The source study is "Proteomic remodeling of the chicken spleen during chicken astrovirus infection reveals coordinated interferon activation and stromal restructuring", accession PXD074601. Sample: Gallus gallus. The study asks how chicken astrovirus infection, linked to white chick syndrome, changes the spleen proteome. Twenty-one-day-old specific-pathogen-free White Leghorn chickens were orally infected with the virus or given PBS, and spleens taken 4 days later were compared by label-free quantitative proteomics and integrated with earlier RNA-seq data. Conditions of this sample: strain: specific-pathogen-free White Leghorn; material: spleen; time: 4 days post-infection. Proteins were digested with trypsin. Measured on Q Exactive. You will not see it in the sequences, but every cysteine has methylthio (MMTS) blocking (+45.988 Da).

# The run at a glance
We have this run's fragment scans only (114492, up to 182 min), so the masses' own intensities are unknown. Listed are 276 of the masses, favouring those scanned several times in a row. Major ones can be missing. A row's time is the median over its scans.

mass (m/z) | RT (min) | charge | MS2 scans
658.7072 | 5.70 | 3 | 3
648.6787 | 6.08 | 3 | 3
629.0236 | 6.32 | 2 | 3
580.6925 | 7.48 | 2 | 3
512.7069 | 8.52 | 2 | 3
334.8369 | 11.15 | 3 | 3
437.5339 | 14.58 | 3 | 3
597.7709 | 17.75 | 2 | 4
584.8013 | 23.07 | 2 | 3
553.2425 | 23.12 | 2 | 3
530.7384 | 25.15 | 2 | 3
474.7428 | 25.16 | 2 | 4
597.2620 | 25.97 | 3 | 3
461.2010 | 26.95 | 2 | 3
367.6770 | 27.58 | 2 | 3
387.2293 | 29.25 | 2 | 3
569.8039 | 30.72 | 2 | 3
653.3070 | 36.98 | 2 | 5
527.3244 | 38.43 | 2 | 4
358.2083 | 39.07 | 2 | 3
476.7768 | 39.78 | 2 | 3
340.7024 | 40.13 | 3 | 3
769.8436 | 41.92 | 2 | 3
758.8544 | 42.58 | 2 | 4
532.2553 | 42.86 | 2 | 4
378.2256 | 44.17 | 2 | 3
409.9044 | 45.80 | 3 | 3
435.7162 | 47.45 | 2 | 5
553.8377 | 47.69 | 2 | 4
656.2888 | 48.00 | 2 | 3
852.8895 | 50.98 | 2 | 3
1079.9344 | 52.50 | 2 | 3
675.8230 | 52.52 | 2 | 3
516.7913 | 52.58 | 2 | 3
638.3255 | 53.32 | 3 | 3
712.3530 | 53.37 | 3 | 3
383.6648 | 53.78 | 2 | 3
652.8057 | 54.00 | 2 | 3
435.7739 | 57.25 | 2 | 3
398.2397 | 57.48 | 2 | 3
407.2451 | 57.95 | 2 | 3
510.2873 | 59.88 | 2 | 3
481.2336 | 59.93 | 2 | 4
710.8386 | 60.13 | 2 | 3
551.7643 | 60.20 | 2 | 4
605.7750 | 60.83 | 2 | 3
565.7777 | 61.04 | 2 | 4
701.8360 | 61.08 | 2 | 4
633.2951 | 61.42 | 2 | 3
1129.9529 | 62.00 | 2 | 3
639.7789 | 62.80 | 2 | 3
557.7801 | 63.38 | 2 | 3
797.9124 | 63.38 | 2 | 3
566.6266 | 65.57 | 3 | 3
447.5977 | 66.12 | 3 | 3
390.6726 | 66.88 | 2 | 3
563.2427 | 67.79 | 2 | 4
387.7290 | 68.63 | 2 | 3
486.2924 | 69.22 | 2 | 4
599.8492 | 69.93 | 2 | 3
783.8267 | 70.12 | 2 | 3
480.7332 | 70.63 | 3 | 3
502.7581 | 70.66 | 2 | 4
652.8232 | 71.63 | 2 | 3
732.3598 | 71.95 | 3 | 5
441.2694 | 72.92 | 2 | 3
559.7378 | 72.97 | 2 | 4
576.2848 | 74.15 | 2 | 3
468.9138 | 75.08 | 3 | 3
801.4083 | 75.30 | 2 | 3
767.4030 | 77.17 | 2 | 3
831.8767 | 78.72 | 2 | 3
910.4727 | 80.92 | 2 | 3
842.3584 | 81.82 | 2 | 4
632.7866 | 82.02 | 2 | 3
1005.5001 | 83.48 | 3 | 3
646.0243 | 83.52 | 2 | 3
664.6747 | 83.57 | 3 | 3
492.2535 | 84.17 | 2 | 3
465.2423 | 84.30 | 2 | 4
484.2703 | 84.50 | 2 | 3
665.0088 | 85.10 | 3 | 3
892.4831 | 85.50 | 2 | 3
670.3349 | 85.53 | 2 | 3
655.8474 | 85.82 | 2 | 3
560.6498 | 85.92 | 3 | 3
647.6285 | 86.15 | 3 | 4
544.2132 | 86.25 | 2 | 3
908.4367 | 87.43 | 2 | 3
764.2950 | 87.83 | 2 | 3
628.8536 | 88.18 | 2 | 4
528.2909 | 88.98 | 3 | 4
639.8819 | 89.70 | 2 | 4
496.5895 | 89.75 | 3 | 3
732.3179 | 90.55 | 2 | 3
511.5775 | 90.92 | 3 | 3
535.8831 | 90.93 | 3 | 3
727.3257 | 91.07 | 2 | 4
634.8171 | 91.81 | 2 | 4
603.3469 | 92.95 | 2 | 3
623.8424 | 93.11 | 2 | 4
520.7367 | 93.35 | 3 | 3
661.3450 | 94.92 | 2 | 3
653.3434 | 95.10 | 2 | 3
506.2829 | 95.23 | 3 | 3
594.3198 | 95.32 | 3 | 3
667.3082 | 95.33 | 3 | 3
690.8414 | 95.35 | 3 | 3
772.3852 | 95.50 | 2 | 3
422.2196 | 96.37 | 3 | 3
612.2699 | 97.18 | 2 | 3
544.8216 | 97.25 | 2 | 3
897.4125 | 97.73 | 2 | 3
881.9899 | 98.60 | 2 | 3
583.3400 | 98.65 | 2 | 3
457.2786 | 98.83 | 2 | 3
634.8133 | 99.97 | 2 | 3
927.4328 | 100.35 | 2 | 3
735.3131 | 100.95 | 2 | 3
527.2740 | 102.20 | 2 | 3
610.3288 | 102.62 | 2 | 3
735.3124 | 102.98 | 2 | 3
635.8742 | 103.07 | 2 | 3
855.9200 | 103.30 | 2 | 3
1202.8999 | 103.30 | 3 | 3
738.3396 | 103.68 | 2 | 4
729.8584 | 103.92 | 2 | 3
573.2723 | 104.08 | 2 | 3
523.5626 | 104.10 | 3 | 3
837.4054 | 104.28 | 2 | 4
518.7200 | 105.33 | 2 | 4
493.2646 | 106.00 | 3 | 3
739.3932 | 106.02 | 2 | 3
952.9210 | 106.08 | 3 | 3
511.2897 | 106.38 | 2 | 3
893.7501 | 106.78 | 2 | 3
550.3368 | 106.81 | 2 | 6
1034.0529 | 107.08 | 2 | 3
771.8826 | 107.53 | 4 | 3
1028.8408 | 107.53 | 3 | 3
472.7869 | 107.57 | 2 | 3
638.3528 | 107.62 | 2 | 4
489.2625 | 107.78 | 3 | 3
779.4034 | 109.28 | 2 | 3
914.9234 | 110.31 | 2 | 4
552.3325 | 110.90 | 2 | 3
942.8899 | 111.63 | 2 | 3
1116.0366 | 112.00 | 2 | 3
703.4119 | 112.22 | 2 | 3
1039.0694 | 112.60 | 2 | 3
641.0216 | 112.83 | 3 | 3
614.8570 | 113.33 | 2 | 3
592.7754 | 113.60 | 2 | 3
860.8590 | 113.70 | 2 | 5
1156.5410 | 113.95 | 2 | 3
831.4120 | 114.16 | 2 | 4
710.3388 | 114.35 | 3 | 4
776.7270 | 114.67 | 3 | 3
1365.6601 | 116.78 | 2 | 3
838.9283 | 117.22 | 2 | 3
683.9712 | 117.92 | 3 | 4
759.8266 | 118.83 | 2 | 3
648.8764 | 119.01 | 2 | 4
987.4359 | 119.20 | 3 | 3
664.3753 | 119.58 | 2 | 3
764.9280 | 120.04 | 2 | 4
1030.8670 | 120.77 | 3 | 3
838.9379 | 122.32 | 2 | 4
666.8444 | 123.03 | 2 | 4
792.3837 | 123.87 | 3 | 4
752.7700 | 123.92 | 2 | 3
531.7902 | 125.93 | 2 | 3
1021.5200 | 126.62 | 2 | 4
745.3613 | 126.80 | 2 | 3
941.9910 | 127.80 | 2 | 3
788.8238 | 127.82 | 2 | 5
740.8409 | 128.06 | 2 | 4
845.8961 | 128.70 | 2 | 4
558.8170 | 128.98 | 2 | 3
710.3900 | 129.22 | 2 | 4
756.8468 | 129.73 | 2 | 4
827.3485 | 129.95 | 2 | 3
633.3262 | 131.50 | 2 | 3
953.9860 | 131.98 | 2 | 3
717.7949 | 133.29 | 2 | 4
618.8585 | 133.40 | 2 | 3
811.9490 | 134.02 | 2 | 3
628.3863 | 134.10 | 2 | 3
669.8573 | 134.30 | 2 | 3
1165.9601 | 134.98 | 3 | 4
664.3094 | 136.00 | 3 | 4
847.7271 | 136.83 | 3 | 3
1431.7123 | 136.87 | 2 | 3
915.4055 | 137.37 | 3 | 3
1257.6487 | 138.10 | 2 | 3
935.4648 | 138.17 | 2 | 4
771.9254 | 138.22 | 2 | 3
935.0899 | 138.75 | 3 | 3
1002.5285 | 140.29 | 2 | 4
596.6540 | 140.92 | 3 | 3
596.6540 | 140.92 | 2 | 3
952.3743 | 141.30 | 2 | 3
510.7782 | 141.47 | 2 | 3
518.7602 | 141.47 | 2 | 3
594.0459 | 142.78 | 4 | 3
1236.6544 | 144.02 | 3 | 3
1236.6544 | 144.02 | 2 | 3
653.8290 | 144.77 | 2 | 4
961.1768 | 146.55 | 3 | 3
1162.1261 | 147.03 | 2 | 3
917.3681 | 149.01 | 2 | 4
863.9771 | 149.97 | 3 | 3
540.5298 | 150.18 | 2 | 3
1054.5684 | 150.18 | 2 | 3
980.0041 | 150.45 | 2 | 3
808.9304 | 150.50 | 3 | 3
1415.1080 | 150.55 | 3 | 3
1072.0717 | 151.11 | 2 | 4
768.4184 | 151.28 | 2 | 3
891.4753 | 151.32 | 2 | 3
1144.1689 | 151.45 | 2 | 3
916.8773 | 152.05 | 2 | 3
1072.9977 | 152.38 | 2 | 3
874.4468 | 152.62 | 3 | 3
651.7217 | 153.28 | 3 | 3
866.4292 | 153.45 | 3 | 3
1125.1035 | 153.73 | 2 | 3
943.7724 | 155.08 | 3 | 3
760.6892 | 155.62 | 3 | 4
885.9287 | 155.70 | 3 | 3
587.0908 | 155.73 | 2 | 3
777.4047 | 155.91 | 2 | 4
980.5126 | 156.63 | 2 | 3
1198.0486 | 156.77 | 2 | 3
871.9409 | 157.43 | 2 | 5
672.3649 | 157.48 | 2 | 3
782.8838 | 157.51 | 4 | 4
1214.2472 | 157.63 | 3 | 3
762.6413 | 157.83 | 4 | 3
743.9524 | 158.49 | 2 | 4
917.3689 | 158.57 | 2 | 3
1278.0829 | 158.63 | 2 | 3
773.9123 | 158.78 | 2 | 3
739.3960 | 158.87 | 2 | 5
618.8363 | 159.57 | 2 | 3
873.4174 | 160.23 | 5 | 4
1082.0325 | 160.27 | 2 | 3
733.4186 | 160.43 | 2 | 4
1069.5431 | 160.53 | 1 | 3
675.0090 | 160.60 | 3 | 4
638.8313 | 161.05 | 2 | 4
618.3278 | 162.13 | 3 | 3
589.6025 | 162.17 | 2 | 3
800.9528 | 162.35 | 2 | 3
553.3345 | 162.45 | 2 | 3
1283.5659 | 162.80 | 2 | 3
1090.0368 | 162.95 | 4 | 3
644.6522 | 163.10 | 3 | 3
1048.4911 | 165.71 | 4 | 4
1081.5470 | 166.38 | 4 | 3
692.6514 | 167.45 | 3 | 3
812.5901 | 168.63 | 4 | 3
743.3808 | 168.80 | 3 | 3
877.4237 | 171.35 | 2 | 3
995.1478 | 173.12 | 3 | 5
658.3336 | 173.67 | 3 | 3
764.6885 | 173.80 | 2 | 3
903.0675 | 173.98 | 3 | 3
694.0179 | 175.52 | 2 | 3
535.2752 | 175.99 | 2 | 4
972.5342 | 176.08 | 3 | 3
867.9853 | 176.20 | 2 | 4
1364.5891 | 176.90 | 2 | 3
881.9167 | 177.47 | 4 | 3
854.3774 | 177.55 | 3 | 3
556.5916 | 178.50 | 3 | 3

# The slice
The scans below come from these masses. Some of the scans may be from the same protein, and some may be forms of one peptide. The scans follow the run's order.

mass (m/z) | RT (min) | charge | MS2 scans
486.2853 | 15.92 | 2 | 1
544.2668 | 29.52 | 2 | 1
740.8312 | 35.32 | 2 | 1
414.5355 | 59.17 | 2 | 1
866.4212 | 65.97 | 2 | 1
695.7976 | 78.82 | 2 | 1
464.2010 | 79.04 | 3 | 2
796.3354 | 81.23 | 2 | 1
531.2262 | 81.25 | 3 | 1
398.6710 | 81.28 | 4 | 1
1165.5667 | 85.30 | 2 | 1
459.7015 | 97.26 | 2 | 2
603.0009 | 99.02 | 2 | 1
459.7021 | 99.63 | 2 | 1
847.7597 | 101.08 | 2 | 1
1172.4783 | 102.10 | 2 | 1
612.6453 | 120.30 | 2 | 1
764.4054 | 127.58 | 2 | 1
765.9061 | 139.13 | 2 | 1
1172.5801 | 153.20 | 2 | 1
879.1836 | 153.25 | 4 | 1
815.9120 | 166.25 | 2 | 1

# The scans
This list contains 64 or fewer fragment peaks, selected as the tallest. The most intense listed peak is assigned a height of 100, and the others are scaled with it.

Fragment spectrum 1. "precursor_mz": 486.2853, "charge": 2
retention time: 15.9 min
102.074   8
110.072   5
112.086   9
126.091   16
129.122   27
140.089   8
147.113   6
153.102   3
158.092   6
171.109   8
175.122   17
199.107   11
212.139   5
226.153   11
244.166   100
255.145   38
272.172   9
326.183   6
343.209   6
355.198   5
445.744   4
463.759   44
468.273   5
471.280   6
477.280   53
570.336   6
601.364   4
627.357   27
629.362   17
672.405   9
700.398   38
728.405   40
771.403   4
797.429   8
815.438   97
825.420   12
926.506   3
Best candidate: RVSQSAVPK
Est. probability: 25%
Source protein: Uncharacterized protein (A0A8V1A7L4), if the peptide is right
Ions assigned: 112.086 (immonium R-NH3), 147.113 (y1), 226.153 (y2-H2O), 244.166 (y2), 326.183 (b3-NH3), 343.209 (b3), 355.198 (internal SAVP), 477.280 (precursor-H2O++), 629.362 (y6), 728.405 (b7)

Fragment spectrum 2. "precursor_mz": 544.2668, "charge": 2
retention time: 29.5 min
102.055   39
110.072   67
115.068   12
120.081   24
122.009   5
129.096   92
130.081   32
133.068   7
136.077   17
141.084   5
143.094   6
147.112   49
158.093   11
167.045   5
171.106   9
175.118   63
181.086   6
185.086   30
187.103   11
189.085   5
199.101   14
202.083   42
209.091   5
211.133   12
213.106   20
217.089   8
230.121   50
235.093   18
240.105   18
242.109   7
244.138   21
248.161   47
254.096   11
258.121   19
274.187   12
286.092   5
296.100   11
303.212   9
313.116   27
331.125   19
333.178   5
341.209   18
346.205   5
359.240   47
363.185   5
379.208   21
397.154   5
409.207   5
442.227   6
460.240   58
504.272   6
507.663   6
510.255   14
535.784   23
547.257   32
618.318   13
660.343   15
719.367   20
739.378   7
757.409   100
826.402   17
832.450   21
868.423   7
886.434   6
Best candidate: NSEPLSPDTK
Est. probability: 99%
Source protein: Junctional adhesion molecule 3 (JAM3, A0A8V1A715)
Ions assigned: 102.055 (immonium E), 147.112 (y1), 202.083 (b2), 248.161 (y2), 313.116 (b3-H2O), 331.125 (b3), 363.185 (y3), 379.208 (y7++), 442.227 (y4-H2O), 460.240 (y4), 510.255 (internal PLSPD), 757.409 (y7)

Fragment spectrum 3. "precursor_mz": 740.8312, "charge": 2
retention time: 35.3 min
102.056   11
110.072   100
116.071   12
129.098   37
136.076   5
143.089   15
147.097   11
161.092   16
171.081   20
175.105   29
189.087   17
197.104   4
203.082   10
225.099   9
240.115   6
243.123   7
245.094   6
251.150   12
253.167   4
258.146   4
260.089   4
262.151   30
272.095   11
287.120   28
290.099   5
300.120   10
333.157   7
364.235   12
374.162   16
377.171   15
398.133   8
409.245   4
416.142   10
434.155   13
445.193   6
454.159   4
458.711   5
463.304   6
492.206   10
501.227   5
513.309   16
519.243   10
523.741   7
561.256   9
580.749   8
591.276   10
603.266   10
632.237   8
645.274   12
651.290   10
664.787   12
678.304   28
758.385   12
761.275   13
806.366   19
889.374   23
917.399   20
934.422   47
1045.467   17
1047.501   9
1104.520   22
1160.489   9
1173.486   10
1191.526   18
Best candidate: SSDSGIQQSVDDSR
Est. probability: 99%
Source protein: Arf-GAP with coiled-coil, ANK repeat and PH domain-containing protein 2 (ACAP2, Q5ZK62)
Ions assigned: 258.146 (internal SGI), 260.089 (internal DSG), 262.151 (y2), 290.099 (b3), 377.171 (y3), 416.142 (b5-H2O), 434.155 (b5), 458.711 (y8-H2O++), 492.206 (y4), 591.276 (y5), 645.274 (y12-NH3++), 678.304 (y6), 806.366 (y7), 917.399 (y8-NH3), 934.422 (y8), 1047.501 (y9), 1104.520 (y10)
Likely interfering peptide: STEDGVKEEESHM (2+, m/z 739.31): 189.087 (b2), 287.120 (y2), 632.237 (y5), 761.275 (y6), 889.374 (y7), 1045.467 (y9), 1160.489 (y10)

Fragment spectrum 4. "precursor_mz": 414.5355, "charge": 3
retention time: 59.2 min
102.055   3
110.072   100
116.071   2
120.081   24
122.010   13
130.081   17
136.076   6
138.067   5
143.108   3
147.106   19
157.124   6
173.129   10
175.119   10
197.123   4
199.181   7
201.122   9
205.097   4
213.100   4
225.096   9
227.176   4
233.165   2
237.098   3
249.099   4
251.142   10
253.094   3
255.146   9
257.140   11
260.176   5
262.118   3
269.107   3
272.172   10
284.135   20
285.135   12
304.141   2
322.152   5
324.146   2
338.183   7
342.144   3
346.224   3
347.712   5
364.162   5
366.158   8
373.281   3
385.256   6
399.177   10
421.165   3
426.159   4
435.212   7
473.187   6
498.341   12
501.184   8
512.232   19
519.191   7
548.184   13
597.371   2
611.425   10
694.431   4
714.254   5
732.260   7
Best candidate: HFGGCPSHLIK
Est. probability: 75%
Source protein: Gallinacin-2 (GAL2, P46158), if the peptide is right
Ions assigned: 110.072 (immonium H), 120.081 (immonium F), 257.140 (a2), 262.118 (internal FGG), 285.135 (b2), 304.141 (internal PSH-H2O), 322.152 (internal PSH), 324.146 (b3-H2O), 338.183 (internal SHL), 373.281 (y3), 399.177 (b4), 426.159 (b8-H2O++), 597.371 (y5), 694.431 (y6), 714.254 (b7-H2O), 732.260 (b7)

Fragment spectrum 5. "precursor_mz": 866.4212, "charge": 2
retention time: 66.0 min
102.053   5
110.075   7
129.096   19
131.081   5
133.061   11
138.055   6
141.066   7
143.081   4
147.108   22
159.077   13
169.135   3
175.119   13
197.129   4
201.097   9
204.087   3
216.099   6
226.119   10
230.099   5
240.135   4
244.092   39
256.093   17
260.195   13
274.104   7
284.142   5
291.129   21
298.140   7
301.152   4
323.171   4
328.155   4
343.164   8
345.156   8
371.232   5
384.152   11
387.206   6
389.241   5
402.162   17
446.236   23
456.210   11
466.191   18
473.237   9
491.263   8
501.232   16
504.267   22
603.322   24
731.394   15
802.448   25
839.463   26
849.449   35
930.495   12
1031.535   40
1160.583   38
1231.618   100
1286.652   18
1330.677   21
Best candidate: GTDQVAETQAQVDELK
Est. probability: 99%
Source protein: Vesicle-associated membrane protein 7 (VAMP7, Q5ZL74)
Ions assigned: 131.081 (a2), 141.066 (b2-H2O), 159.077 (b2), 216.099 (internal DQ-CO), 244.092 (internal DQ), 256.093 (b3-H2O), 260.195 (y2), 274.104 (b3), 301.152 (internal TQA), 343.164 (internal DQV), 371.232 (y3-H2O), 384.152 (b4-H2O), 389.241 (y3), 402.162 (b4), 473.237 (a5), 501.232 (b5), 504.267 (y4), 731.394 (y6), 930.495 (y8), 1031.535 (y9), 1160.583 (y10), 1231.618 (y11), 1330.677 (y12)

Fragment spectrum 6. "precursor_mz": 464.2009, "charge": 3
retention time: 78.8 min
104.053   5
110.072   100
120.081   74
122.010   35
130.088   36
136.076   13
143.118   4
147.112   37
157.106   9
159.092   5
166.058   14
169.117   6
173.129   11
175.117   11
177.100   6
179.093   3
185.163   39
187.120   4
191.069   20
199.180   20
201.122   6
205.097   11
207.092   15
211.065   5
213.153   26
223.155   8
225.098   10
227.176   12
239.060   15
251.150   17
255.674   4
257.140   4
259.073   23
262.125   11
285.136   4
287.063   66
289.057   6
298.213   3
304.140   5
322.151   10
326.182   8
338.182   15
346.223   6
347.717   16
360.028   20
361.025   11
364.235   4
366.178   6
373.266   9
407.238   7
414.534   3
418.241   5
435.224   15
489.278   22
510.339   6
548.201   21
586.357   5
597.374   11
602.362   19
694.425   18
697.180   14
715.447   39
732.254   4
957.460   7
Best candidate: CHFGGCPSHLIK
Est. probability: 99%
Source protein: Gallinacin-2 (GAL2, P46158)
Ions assigned: 110.072 (immonium H), 120.081 (immonium F), 122.010 (a1), 130.088 (y1-NH3), 147.112 (y1), 199.180 (internal LI-CO), 205.097 (internal FG), 223.155 (internal HL-CO), 225.098 (internal SH), 227.176 (internal LI), 251.150 (internal HL), 255.674 (y4++), 257.140 (internal HF-CO), 285.136 (internal HF), 287.063 (b2), 304.140 (internal PSH-H2O), 322.151 (internal PSH), 338.182 (internal SHL), 347.717 (y6++), 364.235 (internal HLI), 414.534 (y11+++), 510.339 (y4), 597.374 (y5), 694.425 (y6), 697.180 (b6), 957.460 (y9)

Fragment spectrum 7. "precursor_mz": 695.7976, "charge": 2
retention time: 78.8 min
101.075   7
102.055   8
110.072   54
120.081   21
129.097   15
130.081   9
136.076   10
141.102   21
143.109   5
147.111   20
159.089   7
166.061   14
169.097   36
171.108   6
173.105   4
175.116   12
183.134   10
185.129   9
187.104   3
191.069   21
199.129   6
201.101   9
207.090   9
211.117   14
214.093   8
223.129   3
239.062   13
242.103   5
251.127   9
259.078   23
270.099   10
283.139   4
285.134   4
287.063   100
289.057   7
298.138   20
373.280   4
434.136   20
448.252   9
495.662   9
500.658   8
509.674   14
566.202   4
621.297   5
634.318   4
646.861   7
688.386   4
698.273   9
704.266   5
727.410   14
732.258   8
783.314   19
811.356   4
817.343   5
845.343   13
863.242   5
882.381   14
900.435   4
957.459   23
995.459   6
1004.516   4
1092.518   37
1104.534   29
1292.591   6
The same neutral mass as scan 6, at another charge and at about the same time. Shared peaks include scan 6's b2, y1 and y9.
Best candidate: CHFGGCPSHLIK
Est. probability: 99%
Source protein: Gallinacin-2 (GAL2, P46158)
Ions assigned: 110.072 (immonium H), 120.081 (immonium F), 147.111 (y1), 287.063 (b2), 373.280 (y3), 434.136 (b3), 500.658 (b9-H2O++), 566.202 (b10++), 621.297 (y11++), 863.242 (b8-H2O), 900.435 (y8), 957.459 (y9), 1104.534 (y10)

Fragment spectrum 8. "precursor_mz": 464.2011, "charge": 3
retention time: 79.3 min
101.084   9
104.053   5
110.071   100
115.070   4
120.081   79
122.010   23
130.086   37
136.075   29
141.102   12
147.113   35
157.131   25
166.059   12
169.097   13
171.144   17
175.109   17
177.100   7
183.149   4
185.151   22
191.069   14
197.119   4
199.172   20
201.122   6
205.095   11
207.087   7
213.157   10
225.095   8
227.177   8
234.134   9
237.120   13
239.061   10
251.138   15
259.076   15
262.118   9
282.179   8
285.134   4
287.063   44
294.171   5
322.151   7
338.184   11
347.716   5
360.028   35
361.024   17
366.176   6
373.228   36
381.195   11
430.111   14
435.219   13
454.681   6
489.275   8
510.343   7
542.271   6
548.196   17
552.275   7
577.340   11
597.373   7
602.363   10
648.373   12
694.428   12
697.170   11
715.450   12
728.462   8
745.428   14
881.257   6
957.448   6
Same precursor as scan 6. Recurring here: that scan's b2, b6, y1, y4, y5, y6 and y6++.
Best candidate: CHFGGCPSHLIK
Est. probability: 99%
Source protein: Gallinacin-2 (GAL2, P46158)
Ions assigned: 110.071 (immonium H), 120.081 (immonium F), 122.010 (a1), 130.086 (y1-NH3), 147.113 (y1), 262.118 (internal FGG), 287.063 (b2), 322.151 (internal PSH), 338.184 (internal SHL), 347.716 (y6++), 510.343 (y4), 597.373 (y5), 694.428 (y6), 697.170 (b6), 881.257 (b8)

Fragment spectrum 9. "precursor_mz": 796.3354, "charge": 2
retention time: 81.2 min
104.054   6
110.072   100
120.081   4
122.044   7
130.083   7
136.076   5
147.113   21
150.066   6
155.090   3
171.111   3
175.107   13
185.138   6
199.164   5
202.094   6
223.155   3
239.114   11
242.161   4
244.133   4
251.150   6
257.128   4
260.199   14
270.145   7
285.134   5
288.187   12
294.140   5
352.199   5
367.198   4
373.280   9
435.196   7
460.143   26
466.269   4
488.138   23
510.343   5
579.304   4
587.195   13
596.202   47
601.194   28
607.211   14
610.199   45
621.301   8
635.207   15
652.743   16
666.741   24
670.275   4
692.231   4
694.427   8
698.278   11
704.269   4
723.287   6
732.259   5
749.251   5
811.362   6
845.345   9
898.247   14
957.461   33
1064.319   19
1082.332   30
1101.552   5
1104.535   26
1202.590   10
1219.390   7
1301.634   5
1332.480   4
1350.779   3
Against scan 8, the neutral mass is about 201.07 Da heavier. Recurring here: that scan's y1, y4 and y6. Shifted by that mass: scan 8's b2 to 488.138 (b5 here), b6 to 898.247 (b9 here), b8 to 1082.332 (b11 here).
Best candidate: GGSCHFGGCPSHLIK
Est. probability: 99%
Source protein: Gallinacin-2 (GAL2, P46158)
Ions assigned: 110.072 (immonium H), 120.081 (immonium F), 147.113 (y1), 223.155 (internal HL-CO), 251.150 (internal HL), 260.199 (y2), 285.134 (internal HF), 373.280 (y3), 460.143 (a5), 488.138 (b5), 510.343 (y4), 601.194 (b12-H2O++), 607.211 (a6), 610.199 (b12++), 621.301 (y11++), 635.207 (b6), 666.741 (b13++), 692.231 (b7), 694.427 (y6), 723.287 (b14++), 749.251 (b8), 898.247 (b9), 957.461 (y9), 1064.319 (b11-H2O), 1082.332 (b11), 1104.535 (y10), 1219.390 (b12), 1332.480 (b13)

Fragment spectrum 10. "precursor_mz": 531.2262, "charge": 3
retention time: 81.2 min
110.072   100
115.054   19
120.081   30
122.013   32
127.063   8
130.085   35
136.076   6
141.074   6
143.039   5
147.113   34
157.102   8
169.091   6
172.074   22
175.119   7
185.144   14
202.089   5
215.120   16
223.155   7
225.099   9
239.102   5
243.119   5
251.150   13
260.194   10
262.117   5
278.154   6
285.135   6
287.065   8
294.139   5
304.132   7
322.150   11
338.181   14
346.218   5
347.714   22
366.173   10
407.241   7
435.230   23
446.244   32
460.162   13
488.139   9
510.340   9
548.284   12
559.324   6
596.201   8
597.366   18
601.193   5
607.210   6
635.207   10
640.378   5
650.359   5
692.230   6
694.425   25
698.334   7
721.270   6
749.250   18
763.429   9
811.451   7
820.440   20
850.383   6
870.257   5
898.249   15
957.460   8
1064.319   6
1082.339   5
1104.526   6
The same neutral mass as scan 9, in a different charge state and at about the same time. The peaks in common include that scan's b9, b11, y1, y2, y4, y6, y9 and y10.
Best candidate: GGSCHFGGCPSHLIK
Est. probability: 99%
Source protein: Gallinacin-2 (GAL2, P46158)
Ions assigned: 110.072 (immonium H), 120.081 (immonium F), 130.085 (y1-NH3), 147.113 (y1), 223.155 (internal HL-CO), 225.099 (internal SH), 251.150 (internal HL), 260.194 (y2), 262.117 (internal FGG), 285.135 (internal HF), 287.065 (internal CH), 322.150 (internal PSH), 338.181 (internal SHL), 347.714 (y6++), 488.139 (b5), 510.340 (y4), 597.366 (y5), 601.193 (b12-H2O++), 607.210 (a6), 635.207 (b6), 692.230 (b7), 694.425 (y6), 749.250 (b8), 870.257 (a9), 898.249 (b9), 957.460 (y9), 1064.319 (b11-H2O), 1082.339 (b11), 1104.526 (y10)

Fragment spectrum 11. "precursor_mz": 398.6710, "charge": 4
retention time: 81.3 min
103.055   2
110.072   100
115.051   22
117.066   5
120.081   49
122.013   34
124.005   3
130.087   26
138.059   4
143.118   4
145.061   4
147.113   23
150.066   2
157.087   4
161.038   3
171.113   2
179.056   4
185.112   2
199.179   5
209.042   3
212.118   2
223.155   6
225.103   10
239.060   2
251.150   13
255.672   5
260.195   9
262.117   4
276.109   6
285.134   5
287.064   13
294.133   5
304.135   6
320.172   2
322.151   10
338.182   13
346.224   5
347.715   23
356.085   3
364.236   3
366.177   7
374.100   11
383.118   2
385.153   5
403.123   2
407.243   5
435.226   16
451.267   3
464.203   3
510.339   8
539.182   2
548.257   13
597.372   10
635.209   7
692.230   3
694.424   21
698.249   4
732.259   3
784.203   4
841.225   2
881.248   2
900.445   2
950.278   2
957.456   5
The same neutral mass as scan 9, in a different charge state and at about the same time. Shared peaks include scan 9's b6, b7, y1, y2, y4, y6 and y9.
Best candidate: GGSCHFGGCPSHLIK
Est. probability: 99%
Source protein: Gallinacin-2 (GAL2, P46158)
Ions assigned: 110.072 (immonium H), 115.051 (b2), 117.066 (internal GS-CO), 120.081 (immonium F), 130.087 (y1-NH3), 145.061 (internal GS), 147.113 (y1), 223.155 (internal HL-CO), 251.150 (internal HL), 255.672 (y4++), 260.195 (y2), 262.117 (internal FGG), 285.134 (internal HF), 287.064 (internal CH), 320.172 (internal SHL-H2O), 322.151 (internal PSH), 338.182 (internal SHL), 347.715 (y6++), 364.236 (internal HLI), 451.267 (internal SHLI), 464.203 (y12+++), 510.339 (y4), 597.372 (y5), 635.209 (b6), 692.230 (b7), 694.424 (y6), 900.445 (y8), 957.456 (y9)

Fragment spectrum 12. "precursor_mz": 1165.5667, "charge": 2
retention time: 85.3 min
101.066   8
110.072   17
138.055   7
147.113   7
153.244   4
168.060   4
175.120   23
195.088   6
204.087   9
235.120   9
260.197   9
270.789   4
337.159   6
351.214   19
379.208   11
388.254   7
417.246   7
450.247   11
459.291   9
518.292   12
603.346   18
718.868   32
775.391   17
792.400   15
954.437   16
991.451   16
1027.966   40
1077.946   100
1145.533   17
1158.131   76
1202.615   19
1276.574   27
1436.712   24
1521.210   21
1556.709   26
Best candidate: unidentified

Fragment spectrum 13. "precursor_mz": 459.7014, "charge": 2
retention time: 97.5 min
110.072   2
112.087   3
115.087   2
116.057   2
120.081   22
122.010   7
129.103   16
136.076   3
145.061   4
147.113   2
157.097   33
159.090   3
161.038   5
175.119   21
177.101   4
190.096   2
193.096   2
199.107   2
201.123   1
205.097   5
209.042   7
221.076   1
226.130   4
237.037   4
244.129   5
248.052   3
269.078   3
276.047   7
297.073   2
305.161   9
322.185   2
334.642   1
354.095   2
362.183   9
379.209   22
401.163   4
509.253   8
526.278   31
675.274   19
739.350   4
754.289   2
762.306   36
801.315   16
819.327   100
Best candidate: VGSCFGFR
Est. probability: 99%
Source protein: Gallinacin-2 (GAL2, P46158)
Ions assigned: 112.087 (immonium R-NH3), 120.081 (immonium F), 129.103 (a2), 145.061 (internal GS), 157.097 (b2), 175.119 (y1), 177.101 (internal FG-CO), 205.097 (internal FG), 209.042 (internal SC-CO), 237.037 (internal SC), 244.129 (b3), 269.078 (internal CF-CO), 297.073 (internal CF), 305.161 (y2-NH3), 322.185 (y2), 354.095 (internal CFG), 362.183 (y3-NH3), 379.209 (y3), 401.163 (y7-H2O++), 509.253 (y4-NH3), 526.278 (y4), 675.274 (y5), 762.306 (y6), 801.315 (y7-H2O), 819.327 (y7)

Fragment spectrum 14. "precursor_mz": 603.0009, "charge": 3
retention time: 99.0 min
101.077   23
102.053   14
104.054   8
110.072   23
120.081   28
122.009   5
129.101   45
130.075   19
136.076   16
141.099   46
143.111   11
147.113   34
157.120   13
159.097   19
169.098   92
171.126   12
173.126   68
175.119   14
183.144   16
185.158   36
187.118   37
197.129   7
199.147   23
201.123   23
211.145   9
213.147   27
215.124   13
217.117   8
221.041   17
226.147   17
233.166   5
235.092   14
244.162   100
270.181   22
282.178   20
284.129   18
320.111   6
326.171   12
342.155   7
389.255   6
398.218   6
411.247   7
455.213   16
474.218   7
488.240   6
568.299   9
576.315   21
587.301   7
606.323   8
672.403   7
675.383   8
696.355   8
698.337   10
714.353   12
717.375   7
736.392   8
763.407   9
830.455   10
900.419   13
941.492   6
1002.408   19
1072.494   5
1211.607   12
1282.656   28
Best candidate: PALPLDEIQLTEKDPK
Est. probability: 90%
Source protein: Activating signal cointegrator 1 complex subunit 2 (ASCC2, A0A8V0X7H4)
Ions assigned: 129.101 (y1-H2O), 141.099 (a2), 147.113 (y1), 169.098 (b2), 244.162 (y2), 282.178 (b3), 326.171 (internal PLD), 455.213 (internal PLDE), 474.218 (internal TEKD), 568.299 (internal PLDEI), 696.355 (internal PLDEIQ), 717.375 (y6), 736.392 (b7), 763.407 (y13++), 830.455 (y7), 941.492 (y8-NH3)

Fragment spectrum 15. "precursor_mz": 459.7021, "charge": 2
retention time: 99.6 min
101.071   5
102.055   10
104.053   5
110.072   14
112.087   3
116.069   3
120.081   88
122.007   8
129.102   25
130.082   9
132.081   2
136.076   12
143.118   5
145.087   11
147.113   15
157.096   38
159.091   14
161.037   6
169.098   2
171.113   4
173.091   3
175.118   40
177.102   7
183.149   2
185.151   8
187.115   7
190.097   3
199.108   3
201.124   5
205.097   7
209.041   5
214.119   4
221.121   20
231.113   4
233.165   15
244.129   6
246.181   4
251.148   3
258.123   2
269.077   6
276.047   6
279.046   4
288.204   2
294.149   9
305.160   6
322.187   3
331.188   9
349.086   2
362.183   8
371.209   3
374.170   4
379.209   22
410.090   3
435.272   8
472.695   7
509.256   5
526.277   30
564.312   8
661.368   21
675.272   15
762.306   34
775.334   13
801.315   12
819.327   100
The same precursor as scan 13, but 2 min later. The peaks in common include that scan's b3, y1, y2, y3, y4, y5, y6 and y7.
Best candidate: VGSCFGFR
Est. probability: 99%
Source protein: Gallinacin-2 (GAL2, P46158)
Ions assigned: 112.087 (immonium R-NH3), 120.081 (immonium F), 129.102 (a2), 157.096 (b2), 175.118 (y1), 177.102 (internal FG-CO), 205.097 (internal FG), 244.129 (b3), 305.160 (y2-NH3), 322.187 (y2), 362.183 (y3-NH3), 379.209 (y3), 509.256 (y4-NH3), 526.277 (y4), 675.272 (y5), 762.306 (y6), 801.315 (y7-H2O), 819.327 (y7)

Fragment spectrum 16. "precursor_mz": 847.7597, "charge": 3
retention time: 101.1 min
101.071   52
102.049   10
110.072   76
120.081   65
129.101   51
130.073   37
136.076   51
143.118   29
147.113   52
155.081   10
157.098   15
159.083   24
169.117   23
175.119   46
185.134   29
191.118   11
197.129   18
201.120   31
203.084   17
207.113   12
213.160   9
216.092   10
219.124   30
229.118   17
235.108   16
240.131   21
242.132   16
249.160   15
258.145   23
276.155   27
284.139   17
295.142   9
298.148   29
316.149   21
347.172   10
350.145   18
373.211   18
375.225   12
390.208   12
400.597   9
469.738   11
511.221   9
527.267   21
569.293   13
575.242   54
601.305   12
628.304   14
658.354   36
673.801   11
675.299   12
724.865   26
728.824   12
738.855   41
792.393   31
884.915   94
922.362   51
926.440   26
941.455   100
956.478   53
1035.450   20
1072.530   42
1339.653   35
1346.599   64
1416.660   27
Best candidate: RGPTDTLGSAPAASGHYELPWVEK as its M+2 isotope
Est. probability: 90%
Source protein: Replication factor C subunit 2 (RFC2, P53033)
Ions assigned: 110.072 (immonium H), 129.101 (y1-H2O), 136.076 (immonium Y), 147.113 (y1), 258.145 (y2-H2O), 276.155 (y2), 375.225 (y3), 469.738 (b10-H2O++), 628.304 (b6), 658.354 (y5), 738.855 (b16++), 792.393 (y14++), 884.915 (b18++), 941.455 (b19++), 956.478 (b10), 1339.653 (b15)

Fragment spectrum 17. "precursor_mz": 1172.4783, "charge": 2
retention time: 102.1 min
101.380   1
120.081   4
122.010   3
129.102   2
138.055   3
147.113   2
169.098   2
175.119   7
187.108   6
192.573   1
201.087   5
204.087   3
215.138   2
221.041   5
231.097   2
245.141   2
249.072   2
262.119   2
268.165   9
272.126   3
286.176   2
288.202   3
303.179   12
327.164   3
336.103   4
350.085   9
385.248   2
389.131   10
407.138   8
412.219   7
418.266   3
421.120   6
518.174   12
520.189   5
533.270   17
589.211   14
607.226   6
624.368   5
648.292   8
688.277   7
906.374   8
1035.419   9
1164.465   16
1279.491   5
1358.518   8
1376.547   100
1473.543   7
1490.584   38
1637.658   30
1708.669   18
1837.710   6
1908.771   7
Best candidate: VSVCAEAFNPDEEEEDTEQR as its M+1 isotope
Est. probability: 99%
Source protein: cAMP-dependent protein kinase type II regulatory subunit (PRKAR2A, A0A8V0Z8R3)
Ions assigned: 120.081 (immonium F), 169.098 (b2-H2O), 175.119 (y1), 187.108 (b2), 201.087 (internal AE), 221.041 (internal CA), 231.097 (internal TE), 249.072 (internal VC), 262.119 (internal FN), 268.165 (b3-H2O), 272.126 (internal AEA), 286.176 (b3), 303.179 (y2), 336.103 (internal SVC), 350.085 (internal CAE), 407.138 (internal SVCA), 421.120 (internal CAEA), 533.270 (y4), 648.292 (y5), 688.277 (b7-H2O), 906.374 (y7), 1035.419 (y8), 1164.465 (y9), 1279.491 (y10), 1358.518 (y11-H2O), 1376.547 (y11), 1473.543 (y12-NH3), 1490.584 (y12), 1637.658 (y13), 1908.771 (y16)

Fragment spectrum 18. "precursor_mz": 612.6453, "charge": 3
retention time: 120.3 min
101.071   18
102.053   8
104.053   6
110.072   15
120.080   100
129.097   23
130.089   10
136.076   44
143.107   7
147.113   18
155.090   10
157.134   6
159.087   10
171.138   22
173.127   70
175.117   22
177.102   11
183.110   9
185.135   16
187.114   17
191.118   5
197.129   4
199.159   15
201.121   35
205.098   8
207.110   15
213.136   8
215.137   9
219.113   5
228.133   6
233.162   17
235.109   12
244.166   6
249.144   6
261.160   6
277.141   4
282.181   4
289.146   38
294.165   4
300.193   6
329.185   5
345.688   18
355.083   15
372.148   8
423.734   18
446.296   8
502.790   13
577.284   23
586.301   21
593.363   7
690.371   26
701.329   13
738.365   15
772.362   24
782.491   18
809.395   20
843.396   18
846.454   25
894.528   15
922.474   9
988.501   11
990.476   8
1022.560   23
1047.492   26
Best candidate: HRPADLVGFAADYFTR
Est. probability: 99%
Source protein: cAMP-dependent protein kinase type II regulatory subunit (PRKAR2A, A0A8V0Z8R3)
Ions assigned: 110.072 (immonium H), 120.080 (immonium F), 136.076 (immonium Y), 175.117 (y1), 177.102 (internal GF-CO), 191.118 (internal FA-CO), 205.098 (internal GF), 219.113 (internal FA), 277.141 (b2-NH3), 289.146 (b5++), 294.165 (b2), 345.688 (b6++), 423.734 (b8++), 577.284 (b5), 586.301 (y4), 690.371 (b6), 701.329 (y5), 772.362 (y6), 843.396 (y7), 846.454 (b8), 990.476 (y8), 1047.492 (y9)

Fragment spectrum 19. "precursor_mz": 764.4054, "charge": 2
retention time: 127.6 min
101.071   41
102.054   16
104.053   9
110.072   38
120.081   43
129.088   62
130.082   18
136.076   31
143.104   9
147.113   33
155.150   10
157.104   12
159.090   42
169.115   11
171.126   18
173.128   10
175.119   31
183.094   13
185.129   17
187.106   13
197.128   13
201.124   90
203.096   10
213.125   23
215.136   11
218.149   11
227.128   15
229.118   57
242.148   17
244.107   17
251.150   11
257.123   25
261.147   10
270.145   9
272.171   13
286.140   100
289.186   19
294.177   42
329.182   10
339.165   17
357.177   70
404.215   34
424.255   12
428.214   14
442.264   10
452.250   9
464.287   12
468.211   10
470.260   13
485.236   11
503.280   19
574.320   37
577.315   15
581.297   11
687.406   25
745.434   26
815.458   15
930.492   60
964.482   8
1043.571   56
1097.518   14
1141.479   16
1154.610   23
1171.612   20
Best candidate: DLGAQLDQLAVDAAK
Est. probability: 99%
Source protein: Arf-GAP with coiled-coil, ANK repeat and PH domain-containing protein 2 (ACAP2, Q5ZK62)
Ions assigned: 101.071 (immonium Q), 147.113 (y1), 185.129 (internal LA), 201.124 (a2), 218.149 (y2), 229.118 (b2), 242.148 (internal QL), 257.123 (internal GAQ), 286.140 (b3), 289.186 (y3), 329.182 (a4), 339.165 (b4-H2O), 357.177 (b4), 404.215 (y4), 428.214 (internal AQLD), 468.211 (b5-NH3), 470.260 (internal LDQL), 485.236 (b5), 503.280 (y5), 574.320 (y6), 577.315 (y11-H2O++), 581.297 (b6-NH3), 687.406 (y7), 815.458 (y8), 930.492 (y9), 1043.571 (y10), 1154.610 (y11-NH3)

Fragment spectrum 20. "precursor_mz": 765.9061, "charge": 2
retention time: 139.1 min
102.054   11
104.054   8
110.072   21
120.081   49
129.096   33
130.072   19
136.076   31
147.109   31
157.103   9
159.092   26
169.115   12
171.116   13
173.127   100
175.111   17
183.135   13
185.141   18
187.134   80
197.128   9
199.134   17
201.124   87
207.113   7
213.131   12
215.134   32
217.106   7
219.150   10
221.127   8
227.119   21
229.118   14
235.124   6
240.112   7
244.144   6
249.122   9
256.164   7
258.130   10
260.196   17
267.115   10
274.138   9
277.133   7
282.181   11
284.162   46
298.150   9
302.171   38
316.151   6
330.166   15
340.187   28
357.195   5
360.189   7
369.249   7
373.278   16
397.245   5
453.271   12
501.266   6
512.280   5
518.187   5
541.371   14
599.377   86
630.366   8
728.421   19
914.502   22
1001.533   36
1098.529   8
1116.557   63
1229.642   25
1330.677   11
Best candidate: SLTLDSWEPELLK
Est. probability: 99%
Source protein: Arf-GAP with coiled-coil, ANK repeat and PH domain-containing protein 2 (ACAP2, Q5ZK62)
Ions assigned: 102.054 (immonium E), 159.092 (immonium W), 173.127 (a2), 201.124 (b2), 229.118 (internal LD), 260.196 (y2), 284.162 (b3-H2O), 302.171 (b3), 316.151 (internal LDS), 330.166 (internal TLD), 340.187 (internal PEL), 373.278 (y3), 397.245 (b4-H2O), 453.271 (internal PELL), 501.266 (y8++), 512.280 (b5-H2O), 518.187 (internal DSWE), 599.377 (y5), 728.421 (y6), 914.502 (y7), 1001.533 (y8), 1116.557 (y9), 1229.642 (y10), 1330.677 (y11)

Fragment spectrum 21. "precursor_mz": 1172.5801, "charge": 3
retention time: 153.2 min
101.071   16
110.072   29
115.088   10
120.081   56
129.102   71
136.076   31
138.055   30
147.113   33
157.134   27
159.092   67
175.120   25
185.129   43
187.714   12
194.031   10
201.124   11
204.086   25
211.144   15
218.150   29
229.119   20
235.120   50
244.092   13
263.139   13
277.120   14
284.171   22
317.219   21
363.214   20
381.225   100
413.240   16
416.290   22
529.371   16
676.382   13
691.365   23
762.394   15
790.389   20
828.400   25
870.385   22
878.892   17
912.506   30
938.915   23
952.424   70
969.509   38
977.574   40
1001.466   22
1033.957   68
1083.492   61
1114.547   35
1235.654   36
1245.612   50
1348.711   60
Best candidate: VKPHEHVIDQGDDGDNFYVIEEGLYDIVVAK as its M+2 isotope
Est. probability: 90%
Source protein: cAMP-dependent protein kinase type II regulatory subunit (PRKAR2A, A0A8V0Z8R3)
Ions assigned: 101.071 (immonium Q), 110.072 (immonium H), 120.081 (immonium F), 129.102 (y1-H2O), 136.076 (immonium Y), 147.113 (y1), 201.124 (y2-NH3), 211.144 (b2-NH3), 218.150 (y2), 229.119 (internal ID), 235.120 (internal PH), 244.092 (internal DQ), 263.139 (internal YV), 317.219 (y3), 363.214 (internal KPH), 416.290 (y4), 529.371 (y5), 870.385 (b16-NH3++), 878.892 (b16++), 952.424 (b17++), 977.574 (y9), 1033.957 (b18++), 1083.492 (b19++), 1235.654 (y11), 1348.711 (y12)

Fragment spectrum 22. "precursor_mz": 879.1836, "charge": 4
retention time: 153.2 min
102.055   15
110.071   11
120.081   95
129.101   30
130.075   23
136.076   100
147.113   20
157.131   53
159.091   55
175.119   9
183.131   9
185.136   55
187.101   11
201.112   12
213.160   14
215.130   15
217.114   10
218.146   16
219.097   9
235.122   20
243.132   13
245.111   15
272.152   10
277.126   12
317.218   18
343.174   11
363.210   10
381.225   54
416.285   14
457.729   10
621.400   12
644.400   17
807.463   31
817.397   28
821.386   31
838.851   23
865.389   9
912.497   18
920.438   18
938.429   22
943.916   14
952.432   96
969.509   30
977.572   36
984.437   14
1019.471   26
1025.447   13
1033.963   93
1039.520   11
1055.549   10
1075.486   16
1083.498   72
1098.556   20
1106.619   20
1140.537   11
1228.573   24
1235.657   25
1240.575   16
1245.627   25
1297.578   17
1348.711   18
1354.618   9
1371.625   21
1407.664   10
Best candidate: VKPHEHVIDQGDDGDNFYVIEEGLYDIVVAK
Est. probability: 90%
Source protein: cAMP-dependent protein kinase type II regulatory subunit (PRKAR2A, A0A8V0Z8R3)
Ions assigned: 102.055 (immonium E), 110.071 (immonium H), 120.081 (immonium F), 129.101 (y1-H2O), 136.076 (immonium Y), 147.113 (y1), 213.160 (internal VI), 218.146 (y2), 243.132 (internal IE), 317.218 (y3), 416.285 (y4), 644.400 (y6), 807.463 (y7), 865.389 (b23+++), 943.916 (b17-NH3++), 952.432 (b17++), 977.572 (y9), 1025.447 (b18-NH3++), 1033.963 (b18++), 1055.549 (b9), 1083.498 (b19++), 1106.619 (y10), 1235.657 (y11), 1297.578 (b23++), 1348.711 (y12)

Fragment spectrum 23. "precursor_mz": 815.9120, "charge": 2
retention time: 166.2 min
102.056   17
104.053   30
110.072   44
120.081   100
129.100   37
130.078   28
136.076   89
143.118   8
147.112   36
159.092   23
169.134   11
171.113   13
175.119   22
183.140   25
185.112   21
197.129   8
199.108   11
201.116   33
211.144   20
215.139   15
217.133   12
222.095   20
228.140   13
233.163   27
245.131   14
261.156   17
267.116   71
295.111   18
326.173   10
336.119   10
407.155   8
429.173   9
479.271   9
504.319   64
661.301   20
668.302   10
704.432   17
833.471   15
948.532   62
Best candidate: MYENFIESLPFLK
Est. probability: 80%
Source protein: a variant or close relative of cAMP-dependent protein kinase type II regulatory subunit (PRKAR2A, A0A8V0Z8R3), if the peptide is right
Ions assigned: 102.056 (immonium E), 104.053 (immonium M), 120.081 (immonium F), 129.100 (y1-H2O), 136.076 (immonium Y), 147.112 (y1), 211.144 (internal LP), 267.116 (a2), 295.111 (b2), 407.155 (internal YEN), 504.319 (y4), 704.432 (y6), 833.471 (y7)

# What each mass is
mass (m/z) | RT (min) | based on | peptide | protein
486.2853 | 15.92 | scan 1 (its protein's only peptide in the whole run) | RVSQSAVPK (only a guess) | Uncharacterized protein (A0A8V1A7L4), if the peptide is right (rests on one peptide)
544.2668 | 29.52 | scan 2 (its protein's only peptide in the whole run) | NSEPLSPDTK | JAM3 (rests on one peptide)
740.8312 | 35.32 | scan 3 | SSDSGIQQSVDDSR | ACAP2
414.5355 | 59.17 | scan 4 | HFGGCPSHLIK (uncertain) | GAL2, if the peptide is right
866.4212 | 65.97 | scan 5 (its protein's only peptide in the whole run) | GTDQVAETQAQVDELK | VAMP7 (rests on one peptide)
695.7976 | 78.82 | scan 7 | CHFGGCPSHLIK | GAL2
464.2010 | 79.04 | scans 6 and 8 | CHFGGCPSHLIK | GAL2
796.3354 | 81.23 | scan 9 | GGSCHFGGCPSHLIK | GAL2
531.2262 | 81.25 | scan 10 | GGSCHFGGCPSHLIK | GAL2
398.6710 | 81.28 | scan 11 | GGSCHFGGCPSHLIK | GAL2
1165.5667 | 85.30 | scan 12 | unknown | -
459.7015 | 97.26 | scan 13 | VGSCFGFR | GAL2
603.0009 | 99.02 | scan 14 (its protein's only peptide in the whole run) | PALPLDEIQLTEKDPK | ASCC2 (rests on one peptide)
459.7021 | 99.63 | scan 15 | VGSCFGFR | GAL2
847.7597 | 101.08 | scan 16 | RGPTDTLGSAPAASGHYELPWVEK as its M+2 isotope | RFC2
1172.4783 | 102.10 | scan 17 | VSVCAEAFNPDEEEEDTEQR as its M+1 isotope | PRKAR2A
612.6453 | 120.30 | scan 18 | HRPADLVGFAADYFTR | PRKAR2A
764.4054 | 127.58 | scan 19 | DLGAQLDQLAVDAAK | ACAP2
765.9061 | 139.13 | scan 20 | SLTLDSWEPELLK | ACAP2
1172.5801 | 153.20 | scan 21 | VKPHEHVIDQGDDGDNFYVIEEGLYDIVVAK as its M+2 isotope | PRKAR2A
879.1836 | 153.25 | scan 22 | VKPHEHVIDQGDDGDNFYVIEEGLYDIVVAK | PRKAR2A
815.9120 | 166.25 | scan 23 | MYENFIESLPFLK (uncertain) | a variant or close relative of PRKAR2A, if the peptide is right

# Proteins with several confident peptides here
- Scans 3, 19 and 20: 3 peptides of Arf-GAP with coiled-coil, ANK repeat and PH domain-containing protein 2 (ACAP2, Q5ZK62). These scans cover residues 219-233, 453-465 and 562-575 of its 781 residues.
- Scans 6, 7, 8, 9, 10, 11, 13 and 15: 3 peptides of Gallinacin-2 (GAL2, P46158). These scans cover residues 33-55 of its 64 residues. Scan 4 may belong here too.
- Scans 17, 18, 21 and 22: 3 peptides of cAMP-dependent protein kinase type II regulatory subunit (PRKAR2A, A0A8V0Z8R3). These scans cover residues 23-38, 95-114 and 157-187 of its 389 residues. Scan 23 may belong here too.